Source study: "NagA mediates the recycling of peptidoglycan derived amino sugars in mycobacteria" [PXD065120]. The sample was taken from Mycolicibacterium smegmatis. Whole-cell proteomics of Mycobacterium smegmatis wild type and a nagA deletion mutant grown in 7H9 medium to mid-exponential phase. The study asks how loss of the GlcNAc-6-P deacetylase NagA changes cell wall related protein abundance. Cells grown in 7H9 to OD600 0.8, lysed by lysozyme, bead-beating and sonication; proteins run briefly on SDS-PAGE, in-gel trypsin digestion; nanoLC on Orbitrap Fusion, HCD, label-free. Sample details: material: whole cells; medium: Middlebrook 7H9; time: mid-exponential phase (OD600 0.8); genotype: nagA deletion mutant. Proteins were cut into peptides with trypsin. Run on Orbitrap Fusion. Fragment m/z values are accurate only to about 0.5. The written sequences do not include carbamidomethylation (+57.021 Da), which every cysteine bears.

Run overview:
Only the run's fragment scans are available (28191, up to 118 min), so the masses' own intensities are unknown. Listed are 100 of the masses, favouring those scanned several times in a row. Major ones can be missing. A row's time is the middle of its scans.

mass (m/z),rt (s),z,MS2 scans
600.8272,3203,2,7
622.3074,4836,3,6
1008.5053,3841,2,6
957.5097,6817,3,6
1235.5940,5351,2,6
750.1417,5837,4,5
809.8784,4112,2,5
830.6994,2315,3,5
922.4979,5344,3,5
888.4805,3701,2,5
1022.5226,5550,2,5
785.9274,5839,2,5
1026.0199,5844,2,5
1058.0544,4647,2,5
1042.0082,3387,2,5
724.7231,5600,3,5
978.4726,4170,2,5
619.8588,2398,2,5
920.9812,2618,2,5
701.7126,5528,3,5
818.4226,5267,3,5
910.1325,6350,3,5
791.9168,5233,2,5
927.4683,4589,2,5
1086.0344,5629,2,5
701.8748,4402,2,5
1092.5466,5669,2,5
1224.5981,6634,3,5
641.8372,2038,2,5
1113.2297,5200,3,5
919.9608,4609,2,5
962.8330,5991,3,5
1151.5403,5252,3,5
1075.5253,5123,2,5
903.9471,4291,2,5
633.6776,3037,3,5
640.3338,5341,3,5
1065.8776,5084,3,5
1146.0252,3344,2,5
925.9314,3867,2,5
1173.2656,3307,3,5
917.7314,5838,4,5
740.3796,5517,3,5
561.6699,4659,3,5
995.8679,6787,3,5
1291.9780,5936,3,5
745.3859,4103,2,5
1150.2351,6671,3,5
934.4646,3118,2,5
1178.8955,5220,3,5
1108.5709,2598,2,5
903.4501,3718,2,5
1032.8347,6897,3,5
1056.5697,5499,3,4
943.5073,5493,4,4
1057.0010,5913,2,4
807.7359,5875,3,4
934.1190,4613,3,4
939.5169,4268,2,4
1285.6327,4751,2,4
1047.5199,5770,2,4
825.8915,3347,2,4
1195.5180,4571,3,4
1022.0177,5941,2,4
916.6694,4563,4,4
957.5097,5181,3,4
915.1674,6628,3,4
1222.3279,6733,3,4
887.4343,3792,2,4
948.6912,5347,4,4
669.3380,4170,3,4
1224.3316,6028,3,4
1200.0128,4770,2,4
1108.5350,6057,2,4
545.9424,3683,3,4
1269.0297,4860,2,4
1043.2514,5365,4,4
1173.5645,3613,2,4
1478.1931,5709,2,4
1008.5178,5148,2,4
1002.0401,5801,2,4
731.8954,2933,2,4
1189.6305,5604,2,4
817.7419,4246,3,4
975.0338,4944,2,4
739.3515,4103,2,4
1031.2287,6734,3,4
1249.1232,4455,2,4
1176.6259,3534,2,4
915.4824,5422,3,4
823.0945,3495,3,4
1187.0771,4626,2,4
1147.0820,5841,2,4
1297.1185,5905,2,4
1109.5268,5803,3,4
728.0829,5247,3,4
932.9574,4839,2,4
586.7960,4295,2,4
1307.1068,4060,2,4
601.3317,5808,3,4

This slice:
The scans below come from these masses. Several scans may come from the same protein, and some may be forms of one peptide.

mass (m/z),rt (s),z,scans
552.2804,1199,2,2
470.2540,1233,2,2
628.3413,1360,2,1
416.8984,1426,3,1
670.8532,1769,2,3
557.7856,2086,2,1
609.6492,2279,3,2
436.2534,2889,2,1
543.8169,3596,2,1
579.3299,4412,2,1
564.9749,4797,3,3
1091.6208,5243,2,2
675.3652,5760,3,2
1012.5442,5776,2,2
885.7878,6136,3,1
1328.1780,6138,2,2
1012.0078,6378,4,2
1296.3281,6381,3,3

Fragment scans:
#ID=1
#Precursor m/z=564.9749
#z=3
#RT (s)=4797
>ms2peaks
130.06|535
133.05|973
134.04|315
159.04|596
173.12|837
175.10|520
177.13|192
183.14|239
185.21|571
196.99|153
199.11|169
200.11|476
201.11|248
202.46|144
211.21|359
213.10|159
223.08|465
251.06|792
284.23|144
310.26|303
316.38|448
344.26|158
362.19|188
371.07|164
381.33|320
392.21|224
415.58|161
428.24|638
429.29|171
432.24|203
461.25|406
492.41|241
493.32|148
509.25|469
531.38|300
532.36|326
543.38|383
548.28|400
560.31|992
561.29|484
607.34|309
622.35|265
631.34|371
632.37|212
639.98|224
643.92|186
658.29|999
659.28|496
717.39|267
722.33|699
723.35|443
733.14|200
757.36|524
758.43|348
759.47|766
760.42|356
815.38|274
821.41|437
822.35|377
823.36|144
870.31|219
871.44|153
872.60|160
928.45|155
Top hit: HIPLVAQLVDDAM(ox)VR (prob. 99%)
Explained peaks: 175.10 y1 | 607.34 y5 | 722.33 y6 | 821.41 y7 | 251.06 b2 | 461.25 b4 | 560.31 b5 | 631.34 b6 | 316.38 b6++ | 759.47 b7 | 872.60 b8 | 223.08 a2 | 561.29 b5 isotope | 760.42 b7 isotope

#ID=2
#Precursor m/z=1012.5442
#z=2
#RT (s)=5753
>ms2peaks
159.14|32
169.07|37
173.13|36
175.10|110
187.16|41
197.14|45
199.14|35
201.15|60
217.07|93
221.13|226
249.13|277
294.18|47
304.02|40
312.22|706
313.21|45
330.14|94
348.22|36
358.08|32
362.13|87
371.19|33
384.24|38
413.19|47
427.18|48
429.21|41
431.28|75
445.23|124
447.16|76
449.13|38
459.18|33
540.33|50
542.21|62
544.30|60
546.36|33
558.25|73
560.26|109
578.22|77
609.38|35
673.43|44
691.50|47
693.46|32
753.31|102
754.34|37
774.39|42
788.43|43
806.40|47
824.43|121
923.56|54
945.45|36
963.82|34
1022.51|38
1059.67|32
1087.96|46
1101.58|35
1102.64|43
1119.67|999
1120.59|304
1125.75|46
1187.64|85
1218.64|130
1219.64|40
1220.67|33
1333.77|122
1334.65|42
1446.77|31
Top hit: TFISELDVPVVAGGVLDHR (prob. 99%)
Explained peaks: 175.10 y1 | 312.22 y2 | 427.18 y3 | 540.33 y4 | 753.31 y7 | 824.43 y8 | 923.56 y9 | 1022.51 y10 | 1119.67 y11 | 1218.64 y12 | 1333.77 y13 | 1446.77 y14 | 249.13 b2 | 362.13 b3 | 449.13 b4 | 578.22 b5 | 691.50 b6 | 294.18 y2-H2O | 1102.64 y11-NH3 | 431.28 b4-H2O | 560.26 b5-H2O | 673.43 b6-H2O | 221.13 a2 | 754.34 y7 isotope | 1120.59 y11 isotope | 1219.64 y12 isotope | 1334.65 y13 isotope

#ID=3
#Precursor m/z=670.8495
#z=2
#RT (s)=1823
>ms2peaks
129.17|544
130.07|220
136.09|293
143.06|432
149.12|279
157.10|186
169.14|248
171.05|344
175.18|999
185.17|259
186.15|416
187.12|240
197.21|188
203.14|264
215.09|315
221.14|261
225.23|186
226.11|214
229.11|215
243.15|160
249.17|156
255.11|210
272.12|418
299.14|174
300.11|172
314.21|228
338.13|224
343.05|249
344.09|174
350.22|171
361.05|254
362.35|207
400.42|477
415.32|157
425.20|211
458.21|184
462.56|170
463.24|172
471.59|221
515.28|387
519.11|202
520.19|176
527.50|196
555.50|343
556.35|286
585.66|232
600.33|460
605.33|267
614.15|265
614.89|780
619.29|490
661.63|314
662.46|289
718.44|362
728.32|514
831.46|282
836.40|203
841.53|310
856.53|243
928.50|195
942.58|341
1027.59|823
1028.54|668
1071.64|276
Top hit: GIVETLQHSNSR (prob. 99%)
Explained peaks: 175.18 y1 | 463.24 y4 | 600.33 y5 | 728.32 y6 | 841.53 y7 | 942.58 y8 | 1071.64 y9 | 171.05 b2 | 157.10 y1-H2O | 143.06 a2 | 661.63 prec-H2O++

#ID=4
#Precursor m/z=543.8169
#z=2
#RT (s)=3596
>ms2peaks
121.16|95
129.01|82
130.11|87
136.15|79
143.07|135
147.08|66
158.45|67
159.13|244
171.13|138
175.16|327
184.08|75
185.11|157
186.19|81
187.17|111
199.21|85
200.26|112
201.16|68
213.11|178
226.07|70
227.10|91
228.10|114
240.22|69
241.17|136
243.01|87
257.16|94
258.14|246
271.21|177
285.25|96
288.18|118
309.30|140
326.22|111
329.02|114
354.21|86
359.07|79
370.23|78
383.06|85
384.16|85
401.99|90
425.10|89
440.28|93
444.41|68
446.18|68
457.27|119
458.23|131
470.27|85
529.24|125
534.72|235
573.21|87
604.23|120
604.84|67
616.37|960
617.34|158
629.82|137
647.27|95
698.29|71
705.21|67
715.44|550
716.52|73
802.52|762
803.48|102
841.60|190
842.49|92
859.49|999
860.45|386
Top hit: GGIGSVASAVLR (prob. 95%)
Explained peaks: 175.16 y1 | 288.18 y2 | 458.23 y4 | 616.37 y6 | 715.44 y7 | 802.52 y8 | 859.49 y9 | 228.10 b3 | 285.25 b4 | 271.21 y2-NH3 | 370.23 y3-NH3 | 440.28 y4-H2O | 354.21 b5-H2O | 257.16 a4 | 534.72 prec-H2O++ | 617.34 y6 isotope | 716.52 y7 isotope | 803.48 y8 isotope | 860.45 y9 isotope

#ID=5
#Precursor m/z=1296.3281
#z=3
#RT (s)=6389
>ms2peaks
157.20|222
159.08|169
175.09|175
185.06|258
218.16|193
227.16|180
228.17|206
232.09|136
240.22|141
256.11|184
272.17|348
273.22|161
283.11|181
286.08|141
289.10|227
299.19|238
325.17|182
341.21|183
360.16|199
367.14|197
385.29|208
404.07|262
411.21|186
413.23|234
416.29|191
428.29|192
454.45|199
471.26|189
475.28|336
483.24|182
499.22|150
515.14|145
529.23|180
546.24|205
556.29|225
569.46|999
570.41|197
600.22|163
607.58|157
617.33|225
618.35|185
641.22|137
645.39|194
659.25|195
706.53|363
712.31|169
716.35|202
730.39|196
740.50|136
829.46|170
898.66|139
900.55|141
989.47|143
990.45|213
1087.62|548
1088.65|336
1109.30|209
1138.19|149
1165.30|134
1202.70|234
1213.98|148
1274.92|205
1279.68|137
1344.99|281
Top hit: AIACGADAVVLGTPLATSAEALGNGWFWPAAAAHPSLPR (prob. 90%)
Explained peaks: 175.09 y1 | 272.17 y2 | 385.29 y3 | 569.46 y5 | 706.53 y6 | 990.45 y10 | 1087.62 y11 | 1344.99 y26++ | 185.06 b2 | 256.11 b3 | 416.29 b4 | 659.25 b7 | 730.39 b8 | 829.46 b9 | 641.22 b7-H2O | 712.31 b8-H2O | 228.17 a3 | 157.20 a2 or y1-H2O | 159.08 imm W | 570.41 y5 isotope | 1088.65 y11 isotope

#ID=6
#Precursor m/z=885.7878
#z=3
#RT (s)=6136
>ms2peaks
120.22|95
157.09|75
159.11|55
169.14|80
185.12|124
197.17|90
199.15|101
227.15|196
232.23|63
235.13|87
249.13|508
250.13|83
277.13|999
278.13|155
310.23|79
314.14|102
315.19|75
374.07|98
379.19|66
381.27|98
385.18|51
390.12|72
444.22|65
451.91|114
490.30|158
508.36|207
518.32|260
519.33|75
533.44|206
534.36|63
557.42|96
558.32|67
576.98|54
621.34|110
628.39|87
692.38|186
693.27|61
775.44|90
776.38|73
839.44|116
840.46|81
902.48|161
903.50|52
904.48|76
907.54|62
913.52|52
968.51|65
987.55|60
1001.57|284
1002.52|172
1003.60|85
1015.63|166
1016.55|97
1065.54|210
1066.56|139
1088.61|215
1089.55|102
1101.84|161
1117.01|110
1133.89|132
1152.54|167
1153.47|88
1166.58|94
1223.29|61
Top hit: FEIPVIAHPTDALVSPEFAIEM(ox)GR (prob. 99%)
Explained peaks: 232.23 y2 | 379.19 y3 | 508.36 y4 | 621.34 y5 | 692.38 y6 | 839.44 y7 | 968.51 y8 | 1065.54 y9 | 533.44 y9++ | 1152.54 y10 | 576.98 y10++ | 1133.89 y21++ | 277.13 b2 | 390.12 b3 | 907.54 b8 | 157.09 y1-H2O | 490.30 y4-H2O | 249.13 a2 | 693.27 y6 isotope | 1066.56 y9 isotope | 1153.47 y10 isotope

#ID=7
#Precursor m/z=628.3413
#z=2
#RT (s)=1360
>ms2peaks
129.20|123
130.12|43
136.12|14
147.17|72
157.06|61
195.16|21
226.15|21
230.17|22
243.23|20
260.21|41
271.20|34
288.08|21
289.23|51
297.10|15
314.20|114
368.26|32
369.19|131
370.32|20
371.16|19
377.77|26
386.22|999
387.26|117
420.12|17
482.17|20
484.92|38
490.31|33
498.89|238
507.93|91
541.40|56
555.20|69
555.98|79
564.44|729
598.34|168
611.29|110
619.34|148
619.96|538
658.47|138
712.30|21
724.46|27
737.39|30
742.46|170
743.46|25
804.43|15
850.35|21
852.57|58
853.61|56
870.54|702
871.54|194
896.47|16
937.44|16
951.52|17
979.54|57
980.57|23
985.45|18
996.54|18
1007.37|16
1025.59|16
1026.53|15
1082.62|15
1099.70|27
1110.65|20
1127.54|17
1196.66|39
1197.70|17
Top hit: RNDPDRLEIK (prob. 99%)
Explained peaks: 147.17 y1 | 260.21 y2 | 658.47 y5 | 870.54 y7 | 1099.70 y9 | 271.20 b2 | 386.22 b3 | 598.34 b5 | 996.54 b8 | 498.89 b8++ | 852.57 y7-H2O | 541.40 y9-H2O++ | 368.26 b3-H2O | 369.19 b3-NH3 | 737.39 b6-NH3 | 979.54 b8-NH3 | 129.20 a1 | 619.34 prec-H2O++ | 370.32 b3-NH3 isotope | 387.26 b3 isotope | 871.54 y7 isotope | 980.57 b8-NH3 isotope

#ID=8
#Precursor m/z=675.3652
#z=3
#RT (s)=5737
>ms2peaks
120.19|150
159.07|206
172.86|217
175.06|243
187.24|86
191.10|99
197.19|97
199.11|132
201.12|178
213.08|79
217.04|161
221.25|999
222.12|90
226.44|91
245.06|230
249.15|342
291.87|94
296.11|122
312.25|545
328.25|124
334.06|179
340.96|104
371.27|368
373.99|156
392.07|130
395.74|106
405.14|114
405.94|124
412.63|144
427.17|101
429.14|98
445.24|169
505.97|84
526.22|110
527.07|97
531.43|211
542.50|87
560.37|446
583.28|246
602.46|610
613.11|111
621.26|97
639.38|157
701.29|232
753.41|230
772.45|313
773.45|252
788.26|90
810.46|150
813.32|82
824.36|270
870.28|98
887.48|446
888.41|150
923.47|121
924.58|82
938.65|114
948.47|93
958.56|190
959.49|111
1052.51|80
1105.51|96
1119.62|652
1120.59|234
The same neutral mass as scan 2, in a different charge state and at about the same time. Recurring here: scan 2's b2, y1, y2, y3, y7, y8, y9 and y11.
Top hit: TFISELDVPVVAGGVLDHR (prob. 99%)
Explained peaks: 175.06 y1 | 312.25 y2 | 427.17 y3 | 639.38 y5 | 753.41 y7 | 824.36 y8 | 923.47 y9 | 1119.62 y11 | 560.37 y11++ | 526.22 y15+++ | 249.15 b2 | 887.48 b8-H2O | 542.50 b10-H2O++ | 221.25 a2 | 120.19 imm F | 888.41 b8-H2O isotope | 924.58 y9 isotope | 1120.59 y11 isotope

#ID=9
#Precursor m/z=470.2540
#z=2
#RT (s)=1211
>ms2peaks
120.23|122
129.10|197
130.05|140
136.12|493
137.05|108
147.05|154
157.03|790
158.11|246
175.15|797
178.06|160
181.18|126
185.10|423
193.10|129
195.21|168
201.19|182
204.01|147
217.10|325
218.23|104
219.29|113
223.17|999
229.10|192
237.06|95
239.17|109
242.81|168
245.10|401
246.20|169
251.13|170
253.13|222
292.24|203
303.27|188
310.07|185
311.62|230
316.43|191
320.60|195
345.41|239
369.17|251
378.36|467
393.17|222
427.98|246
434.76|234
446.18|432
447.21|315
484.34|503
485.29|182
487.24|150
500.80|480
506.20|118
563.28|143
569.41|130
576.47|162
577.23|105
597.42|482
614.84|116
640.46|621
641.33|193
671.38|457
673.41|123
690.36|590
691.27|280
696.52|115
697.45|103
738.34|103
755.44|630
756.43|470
Top hit: ALDGHTVAR (prob. 99%)
Explained peaks: 175.15 y1 | 345.41 y3 | 446.18 y4 | 292.24 y5++ | 640.46 y6 | 755.44 y7 | 378.36 y7++ | 185.10 b2 | 157.03 a2 or y1-H2O | 641.33 y6 isotope

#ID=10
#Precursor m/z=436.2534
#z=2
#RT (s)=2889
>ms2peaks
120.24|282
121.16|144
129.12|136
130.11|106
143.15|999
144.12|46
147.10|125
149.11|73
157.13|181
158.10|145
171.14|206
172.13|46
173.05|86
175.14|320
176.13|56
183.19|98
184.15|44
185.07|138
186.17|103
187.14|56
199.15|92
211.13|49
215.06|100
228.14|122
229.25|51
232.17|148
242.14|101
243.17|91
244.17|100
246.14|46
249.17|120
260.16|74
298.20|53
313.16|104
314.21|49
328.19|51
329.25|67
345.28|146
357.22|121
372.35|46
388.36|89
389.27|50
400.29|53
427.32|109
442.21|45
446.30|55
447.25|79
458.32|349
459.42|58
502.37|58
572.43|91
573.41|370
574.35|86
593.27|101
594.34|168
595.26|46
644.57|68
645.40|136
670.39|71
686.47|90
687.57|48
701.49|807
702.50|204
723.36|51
Top hit: GIGADLIGR (prob. 99%)
Explained peaks: 175.14 y1 | 232.17 y2 | 345.28 y3 | 458.32 y4 | 573.41 y5 | 701.49 y7 | 171.14 b2 | 228.14 b3 | 157.13 y1-H2O | 328.19 y3-NH3 | 143.15 a2 | 427.32 prec-H2O++ | 459.42 y4 isotope | 574.35 y5 isotope | 702.50 y7 isotope

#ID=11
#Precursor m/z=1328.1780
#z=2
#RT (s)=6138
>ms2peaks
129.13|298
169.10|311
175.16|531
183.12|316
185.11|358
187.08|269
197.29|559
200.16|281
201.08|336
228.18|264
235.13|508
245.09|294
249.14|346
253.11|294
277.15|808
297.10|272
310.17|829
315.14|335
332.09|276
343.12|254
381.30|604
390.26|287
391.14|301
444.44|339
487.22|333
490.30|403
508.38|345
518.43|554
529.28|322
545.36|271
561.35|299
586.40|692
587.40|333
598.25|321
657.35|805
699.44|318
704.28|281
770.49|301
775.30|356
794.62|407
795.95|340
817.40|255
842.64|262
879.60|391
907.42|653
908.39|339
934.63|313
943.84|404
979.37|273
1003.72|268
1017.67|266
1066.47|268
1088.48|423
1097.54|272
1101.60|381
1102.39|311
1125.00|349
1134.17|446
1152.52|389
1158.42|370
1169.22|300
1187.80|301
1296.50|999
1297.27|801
The same neutral mass as scan 6, at another charge and at about the same time. Shared peaks include scan 6's b2, b3, b8, y4 and y10.
Top hit: FEIPVIAHPTDALVSPEFAIEM(ox)GR (prob. 99%)
Explained peaks: 175.16 y1 | 508.38 y4 | 1152.52 y10 | 979.37 y18++ | 277.15 b2 | 390.26 b3 | 487.22 b4 | 586.40 b5 | 699.44 b6 | 770.49 b7 | 907.42 b8 | 817.40 y15-H2O++ | 249.14 a2 | 587.40 b5 isotope | 908.39 b8 isotope

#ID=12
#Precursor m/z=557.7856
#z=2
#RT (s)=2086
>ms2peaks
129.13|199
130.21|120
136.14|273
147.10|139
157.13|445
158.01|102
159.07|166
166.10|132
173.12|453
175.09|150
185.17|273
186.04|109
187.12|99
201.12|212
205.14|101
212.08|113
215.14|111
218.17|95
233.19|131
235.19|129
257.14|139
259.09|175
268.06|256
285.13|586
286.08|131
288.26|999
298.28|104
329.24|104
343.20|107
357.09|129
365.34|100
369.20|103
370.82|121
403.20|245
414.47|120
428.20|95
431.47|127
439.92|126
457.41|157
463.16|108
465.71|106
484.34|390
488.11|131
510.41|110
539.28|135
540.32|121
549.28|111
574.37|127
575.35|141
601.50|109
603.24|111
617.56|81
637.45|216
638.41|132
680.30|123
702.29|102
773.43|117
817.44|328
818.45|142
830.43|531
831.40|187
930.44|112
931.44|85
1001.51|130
Top hit: FHGGDVVDLR (prob. 99%)
Explained peaks: 175.09 y1 | 288.26 y2 | 403.20 y3 | 601.50 y5 | 773.43 y7 | 830.43 y8 | 484.34 y9++ | 285.13 b2 | 157.13 y1-H2O | 257.14 a2 | 831.40 y8 isotope

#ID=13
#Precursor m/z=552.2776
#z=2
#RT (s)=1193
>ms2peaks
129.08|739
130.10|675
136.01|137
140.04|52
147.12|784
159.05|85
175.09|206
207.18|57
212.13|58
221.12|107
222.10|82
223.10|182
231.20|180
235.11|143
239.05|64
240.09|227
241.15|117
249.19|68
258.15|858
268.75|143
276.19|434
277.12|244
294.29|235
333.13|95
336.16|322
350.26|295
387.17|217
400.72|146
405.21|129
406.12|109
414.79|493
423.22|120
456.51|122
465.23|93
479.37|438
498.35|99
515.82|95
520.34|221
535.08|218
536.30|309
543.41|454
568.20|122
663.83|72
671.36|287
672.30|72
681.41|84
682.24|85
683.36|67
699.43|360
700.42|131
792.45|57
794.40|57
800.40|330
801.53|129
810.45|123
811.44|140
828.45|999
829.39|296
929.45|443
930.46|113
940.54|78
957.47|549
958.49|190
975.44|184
Top hit: HRELYEEK (prob. 99%)
Explained peaks: 147.12 y1 | 276.19 y2 | 568.20 y4 | 681.41 y5 | 810.45 y6 | 294.29 b2 | 423.22 b3 | 536.30 b4 | 699.43 b5 | 350.26 b5++ | 828.45 b6 | 414.79 b6++ | 957.47 b7 | 479.37 b7++ | 129.08 y1-H2O | 258.15 y2-H2O | 387.17 y3-H2O | 792.45 y6-H2O | 811.44 b6-NH3 | 940.54 b7-NH3 | 671.36 a5 | 405.21 y3 or b3-H2O | 543.41 prec-H2O++ | 136.01 imm Y | 700.42 b5 isotope | 829.39 b6 isotope | 958.49 b7 isotope

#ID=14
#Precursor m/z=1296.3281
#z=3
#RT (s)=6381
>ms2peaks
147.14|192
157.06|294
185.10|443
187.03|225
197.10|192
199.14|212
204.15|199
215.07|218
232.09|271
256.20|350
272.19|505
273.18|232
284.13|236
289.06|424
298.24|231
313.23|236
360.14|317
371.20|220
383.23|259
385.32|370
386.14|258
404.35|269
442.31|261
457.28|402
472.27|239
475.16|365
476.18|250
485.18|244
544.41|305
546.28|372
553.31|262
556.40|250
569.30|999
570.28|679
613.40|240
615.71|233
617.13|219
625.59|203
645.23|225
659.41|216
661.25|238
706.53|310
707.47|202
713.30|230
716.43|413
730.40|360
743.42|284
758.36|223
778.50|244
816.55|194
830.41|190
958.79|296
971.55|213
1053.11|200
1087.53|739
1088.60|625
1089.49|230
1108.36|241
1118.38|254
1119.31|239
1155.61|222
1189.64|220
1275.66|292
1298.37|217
Same precursor as scan 5 and at about the same time. Recurring here: that scan's b3, b7, b8, y2, y3, y5, y6 and y11.
Top hit: AIACGADAVVLGTPLATSAEALGNGWFWPAAAAHPSLPR (prob. 90%)
Explained peaks: 272.19 y2 | 385.32 y3 | 472.27 y4 | 569.30 y5 | 706.53 y6 | 1087.53 y11 | 185.10 b2 | 256.20 b3 | 659.41 b7 | 730.40 b8 | 830.41 y8-H2O | 157.06 a2 or y1-H2O | 544.41 b6 or y11++ | 1088.60 y11 isotope

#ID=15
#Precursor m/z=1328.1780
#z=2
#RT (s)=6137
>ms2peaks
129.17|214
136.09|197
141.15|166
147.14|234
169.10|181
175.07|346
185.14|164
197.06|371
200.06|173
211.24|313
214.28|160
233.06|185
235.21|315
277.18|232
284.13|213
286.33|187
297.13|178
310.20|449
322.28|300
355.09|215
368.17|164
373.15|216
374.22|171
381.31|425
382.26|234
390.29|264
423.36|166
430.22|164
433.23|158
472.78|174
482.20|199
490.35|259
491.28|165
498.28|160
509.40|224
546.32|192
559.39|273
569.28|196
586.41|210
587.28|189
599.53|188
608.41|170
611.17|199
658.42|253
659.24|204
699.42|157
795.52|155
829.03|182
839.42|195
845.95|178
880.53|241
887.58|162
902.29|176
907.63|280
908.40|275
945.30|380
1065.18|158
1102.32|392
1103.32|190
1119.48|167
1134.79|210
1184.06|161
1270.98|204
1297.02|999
The same precursor as scan 11 and at about the same time. The peaks in common include scan 11's b2, b3, b5, b6, b8 and y1.
Top hit: FEIPVIAHPTDALVSPEFAIEM(ox)GR (prob. 90%)
Explained peaks: 175.07 y1 | 839.42 y7 | 277.18 b2 | 390.29 b3 | 586.41 b5 | 699.42 b6 | 907.63 b8 | 214.28 y2-H2O | 490.35 y4-H2O

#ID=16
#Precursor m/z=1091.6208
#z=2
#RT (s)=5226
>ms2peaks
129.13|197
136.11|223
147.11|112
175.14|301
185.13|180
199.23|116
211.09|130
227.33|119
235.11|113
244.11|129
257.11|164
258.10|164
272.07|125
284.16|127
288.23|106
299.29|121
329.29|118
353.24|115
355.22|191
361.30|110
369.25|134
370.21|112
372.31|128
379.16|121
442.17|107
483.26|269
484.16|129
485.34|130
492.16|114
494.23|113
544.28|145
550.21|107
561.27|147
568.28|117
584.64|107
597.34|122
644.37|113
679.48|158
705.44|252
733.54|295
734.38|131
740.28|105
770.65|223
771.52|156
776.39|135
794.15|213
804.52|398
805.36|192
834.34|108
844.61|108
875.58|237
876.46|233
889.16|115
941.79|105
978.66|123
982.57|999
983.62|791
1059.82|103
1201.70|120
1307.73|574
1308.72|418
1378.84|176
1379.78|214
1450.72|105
Top hit: LLQQLHAAPLDPDLLGAAVAR (prob. 99%)
Explained peaks: 175.14 y1 | 544.28 y6 | 770.65 y8 | 982.57 y10 | 1307.73 y13 | 1378.84 y14 | 794.15 y16++ | 978.66 y19++ | 227.33 b2 | 355.22 b3 | 483.26 b4 | 733.54 b6 | 804.52 b7 | 875.58 b8 | 199.23 a2 | 705.44 a6 | 734.38 b6 isotope | 805.36 b7 isotope | 983.62 y10 isotope | 1308.72 y13 isotope

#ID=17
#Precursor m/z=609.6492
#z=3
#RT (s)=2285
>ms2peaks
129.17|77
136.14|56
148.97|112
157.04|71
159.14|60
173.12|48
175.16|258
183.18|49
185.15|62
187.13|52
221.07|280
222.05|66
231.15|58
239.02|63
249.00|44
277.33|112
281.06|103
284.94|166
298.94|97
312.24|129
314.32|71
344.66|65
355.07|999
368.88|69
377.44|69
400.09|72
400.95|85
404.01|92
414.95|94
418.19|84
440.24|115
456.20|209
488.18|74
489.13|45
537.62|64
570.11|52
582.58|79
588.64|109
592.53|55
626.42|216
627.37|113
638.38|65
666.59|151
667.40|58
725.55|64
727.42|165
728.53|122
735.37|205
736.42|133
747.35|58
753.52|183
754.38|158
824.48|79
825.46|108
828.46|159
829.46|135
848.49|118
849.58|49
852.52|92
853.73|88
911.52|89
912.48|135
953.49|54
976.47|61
Top hit: LRDAPLSVM(ox)TTWQHR (prob. 99%)
Explained peaks: 175.16 y1 | 312.24 y2 | 440.24 y3 | 626.42 y4 | 727.42 y5 | 828.46 y6 | 414.95 y6++ | 488.18 y7++ | 456.20 b4 | 277.33 b5++ | 666.59 b6 | 753.52 b7 | 377.44 b7++ | 852.52 b8 | 848.49 y14-H2O++ | 159.14 imm W | 627.37 y4 isotope | 667.40 b6 isotope

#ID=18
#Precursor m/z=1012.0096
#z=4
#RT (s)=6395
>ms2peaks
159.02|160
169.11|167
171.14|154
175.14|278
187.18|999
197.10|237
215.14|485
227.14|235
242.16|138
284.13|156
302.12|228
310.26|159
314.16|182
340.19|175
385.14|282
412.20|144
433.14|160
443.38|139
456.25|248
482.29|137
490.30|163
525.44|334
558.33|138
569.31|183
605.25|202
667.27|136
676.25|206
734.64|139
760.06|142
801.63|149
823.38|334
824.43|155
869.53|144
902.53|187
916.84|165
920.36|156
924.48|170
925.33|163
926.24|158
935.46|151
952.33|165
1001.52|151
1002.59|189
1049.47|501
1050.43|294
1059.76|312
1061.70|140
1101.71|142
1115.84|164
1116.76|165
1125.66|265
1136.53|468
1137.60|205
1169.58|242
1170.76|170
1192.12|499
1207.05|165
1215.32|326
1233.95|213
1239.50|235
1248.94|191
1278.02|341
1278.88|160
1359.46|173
Top hit: DVSTAWQLDAYRFEIPVIAHPTDALVSPEFAIEMGR (prob. 90%)
Explained peaks: 175.14 y1 | 605.25 y5 | 676.25 y6 | 823.38 y7 | 412.20 y7++ | 952.33 y8 | 1049.47 y9 | 525.44 y9++ | 1136.53 y10 | 1125.66 y21++ | 1215.32 y32+++ | 1248.94 y33+++ | 1278.02 y34+++ | 215.14 b2 | 302.12 b3 | 197.10 b2-H2O | 284.13 b3-H2O | 385.14 b4-H2O | 456.25 b5-H2O | 187.18 a2 | 935.46 y8-NH3 or y17++ | 159.02 imm W | 824.43 y7 isotope | 1050.43 y9 isotope | 1137.60 y10 isotope

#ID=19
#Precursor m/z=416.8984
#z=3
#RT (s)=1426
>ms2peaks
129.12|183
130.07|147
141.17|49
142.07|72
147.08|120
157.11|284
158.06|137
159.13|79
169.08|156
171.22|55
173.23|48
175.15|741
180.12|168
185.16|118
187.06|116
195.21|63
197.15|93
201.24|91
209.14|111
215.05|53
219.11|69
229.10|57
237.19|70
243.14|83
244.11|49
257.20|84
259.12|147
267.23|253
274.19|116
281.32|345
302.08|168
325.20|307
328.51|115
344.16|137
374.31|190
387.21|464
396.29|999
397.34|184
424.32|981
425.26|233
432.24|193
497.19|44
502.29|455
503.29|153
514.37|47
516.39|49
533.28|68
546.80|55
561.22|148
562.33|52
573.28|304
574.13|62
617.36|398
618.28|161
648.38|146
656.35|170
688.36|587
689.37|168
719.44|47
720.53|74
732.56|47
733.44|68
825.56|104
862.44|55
Top hit: RPAVHADDLVR (prob. 99%)
Explained peaks: 175.15 y1 | 274.19 y2 | 387.21 y3 | 502.29 y4 | 617.36 y5 | 688.36 y6 | 825.56 y7 | 546.80 y10++ | 325.20 b3 | 424.32 b4 | 561.22 b5 | 281.32 b5++ | 374.31 b7++ | 862.44 b8 | 157.11 y1-H2O | 257.20 y2-NH3 | 237.19 b2-NH3 | 129.12 a1 | 396.29 a4 | 425.26 b4 isotope | 503.29 y4 isotope | 562.33 b5 isotope | 618.28 y5 isotope | 689.37 y6 isotope

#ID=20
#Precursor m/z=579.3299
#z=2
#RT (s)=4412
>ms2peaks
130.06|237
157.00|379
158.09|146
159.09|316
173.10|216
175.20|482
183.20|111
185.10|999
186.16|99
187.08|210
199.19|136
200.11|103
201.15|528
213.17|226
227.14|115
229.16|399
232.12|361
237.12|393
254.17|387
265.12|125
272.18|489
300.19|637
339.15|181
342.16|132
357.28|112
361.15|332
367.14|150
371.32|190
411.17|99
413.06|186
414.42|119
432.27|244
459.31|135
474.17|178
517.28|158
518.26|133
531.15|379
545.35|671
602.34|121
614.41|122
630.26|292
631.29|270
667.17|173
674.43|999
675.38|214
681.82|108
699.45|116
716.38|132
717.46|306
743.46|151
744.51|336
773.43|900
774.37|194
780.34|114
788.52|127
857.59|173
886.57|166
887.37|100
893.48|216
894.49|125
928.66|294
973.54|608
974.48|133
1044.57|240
Top hit: LASLVEAIEGR (prob. 99%)
Explained peaks: 175.20 y1 | 232.12 y2 | 361.15 y3 | 474.17 y4 | 545.35 y5 | 674.43 y6 | 773.43 y7 | 886.57 y8 | 973.54 y9 | 1044.57 y10 | 185.10 b2 | 272.18 b3 | 254.17 b3-H2O | 357.28 a4 | 157.00 a2 or y1-H2O | 675.38 y6 isotope | 774.37 y7 isotope | 887.37 y8 isotope | 974.48 y9 isotope

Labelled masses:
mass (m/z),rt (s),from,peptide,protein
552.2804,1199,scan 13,HRELYEEK,Universal stress protein family protein (A0R2V3)
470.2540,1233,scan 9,ALDGHTVAR,proB
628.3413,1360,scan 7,RNDPDRLEIK,rpmG1
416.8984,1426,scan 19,RPAVHADDLVR,proB
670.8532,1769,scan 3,GIVETLQHSNSR,L-ribulose-5-phosphate 4-epimerase (A0QT52)
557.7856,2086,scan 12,FHGGDVVDLR,proB
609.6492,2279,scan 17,LRDAPLSVM(ox)TTWQHR,Universal stress protein family protein (A0R2V3)
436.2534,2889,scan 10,GIGADLIGR,"Methionine synthase, vitamin-B12 independent (A0QUW4)"
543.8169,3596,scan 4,GGIGSVASAVLR,Universal stress protein family protein (A0R2V3)
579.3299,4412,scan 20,LASLVEAIEGR,proB
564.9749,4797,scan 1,HIPLVAQLVDDAM(ox)VR,atpC
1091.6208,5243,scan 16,LLQQLHAAPLDPDLLGAAVAR,MSMEG_1603
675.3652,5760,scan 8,TFISELDVPVVAGGVLDHR,MSMEG_1603
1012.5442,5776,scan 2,TFISELDVPVVAGGVLDHR,MSMEG_1603
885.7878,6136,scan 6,FEIPVIAHPTDALVSPEFAIEM(ox)GR,MSMEG_1603
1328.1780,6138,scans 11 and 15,FEIPVIAHPTDALVSPEFAIEM(ox)GR,MSMEG_1603
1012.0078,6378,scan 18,DVSTAWQLDAYRFEIPVIAHPTDALVSPEFAIEMGR,MSMEG_1603
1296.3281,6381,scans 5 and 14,AIACGADAVVLGTPLATSAEALGNGWFWPAAAAHPSLPR,MSMEG_1603

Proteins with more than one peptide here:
- Scans 2, 5, 6, 8, 11, 14, 15, 16 and 18: 5 peptides of Uncharacterized oxidoreductase MSMEG_1603/MSMEI_1564 (MSMEG_1603, A0QSU4). These scans cover residues 32-67, 109-129, 184-202 and 278-316 of its 375 residues.
- Scans 4, 13 and 17: 3 peptides of Universal stress protein family protein (MSMEG_5245, A0R2V3). These scans cover residues 116-127 and 168-190 of its 280 residues.
- Scans 9, 12, 19 and 20: 4 peptides of Glutamate 5-kinase (proB, A0R148). These scans cover residues 35-45, 314-332 and 359-369 of its 370 residues.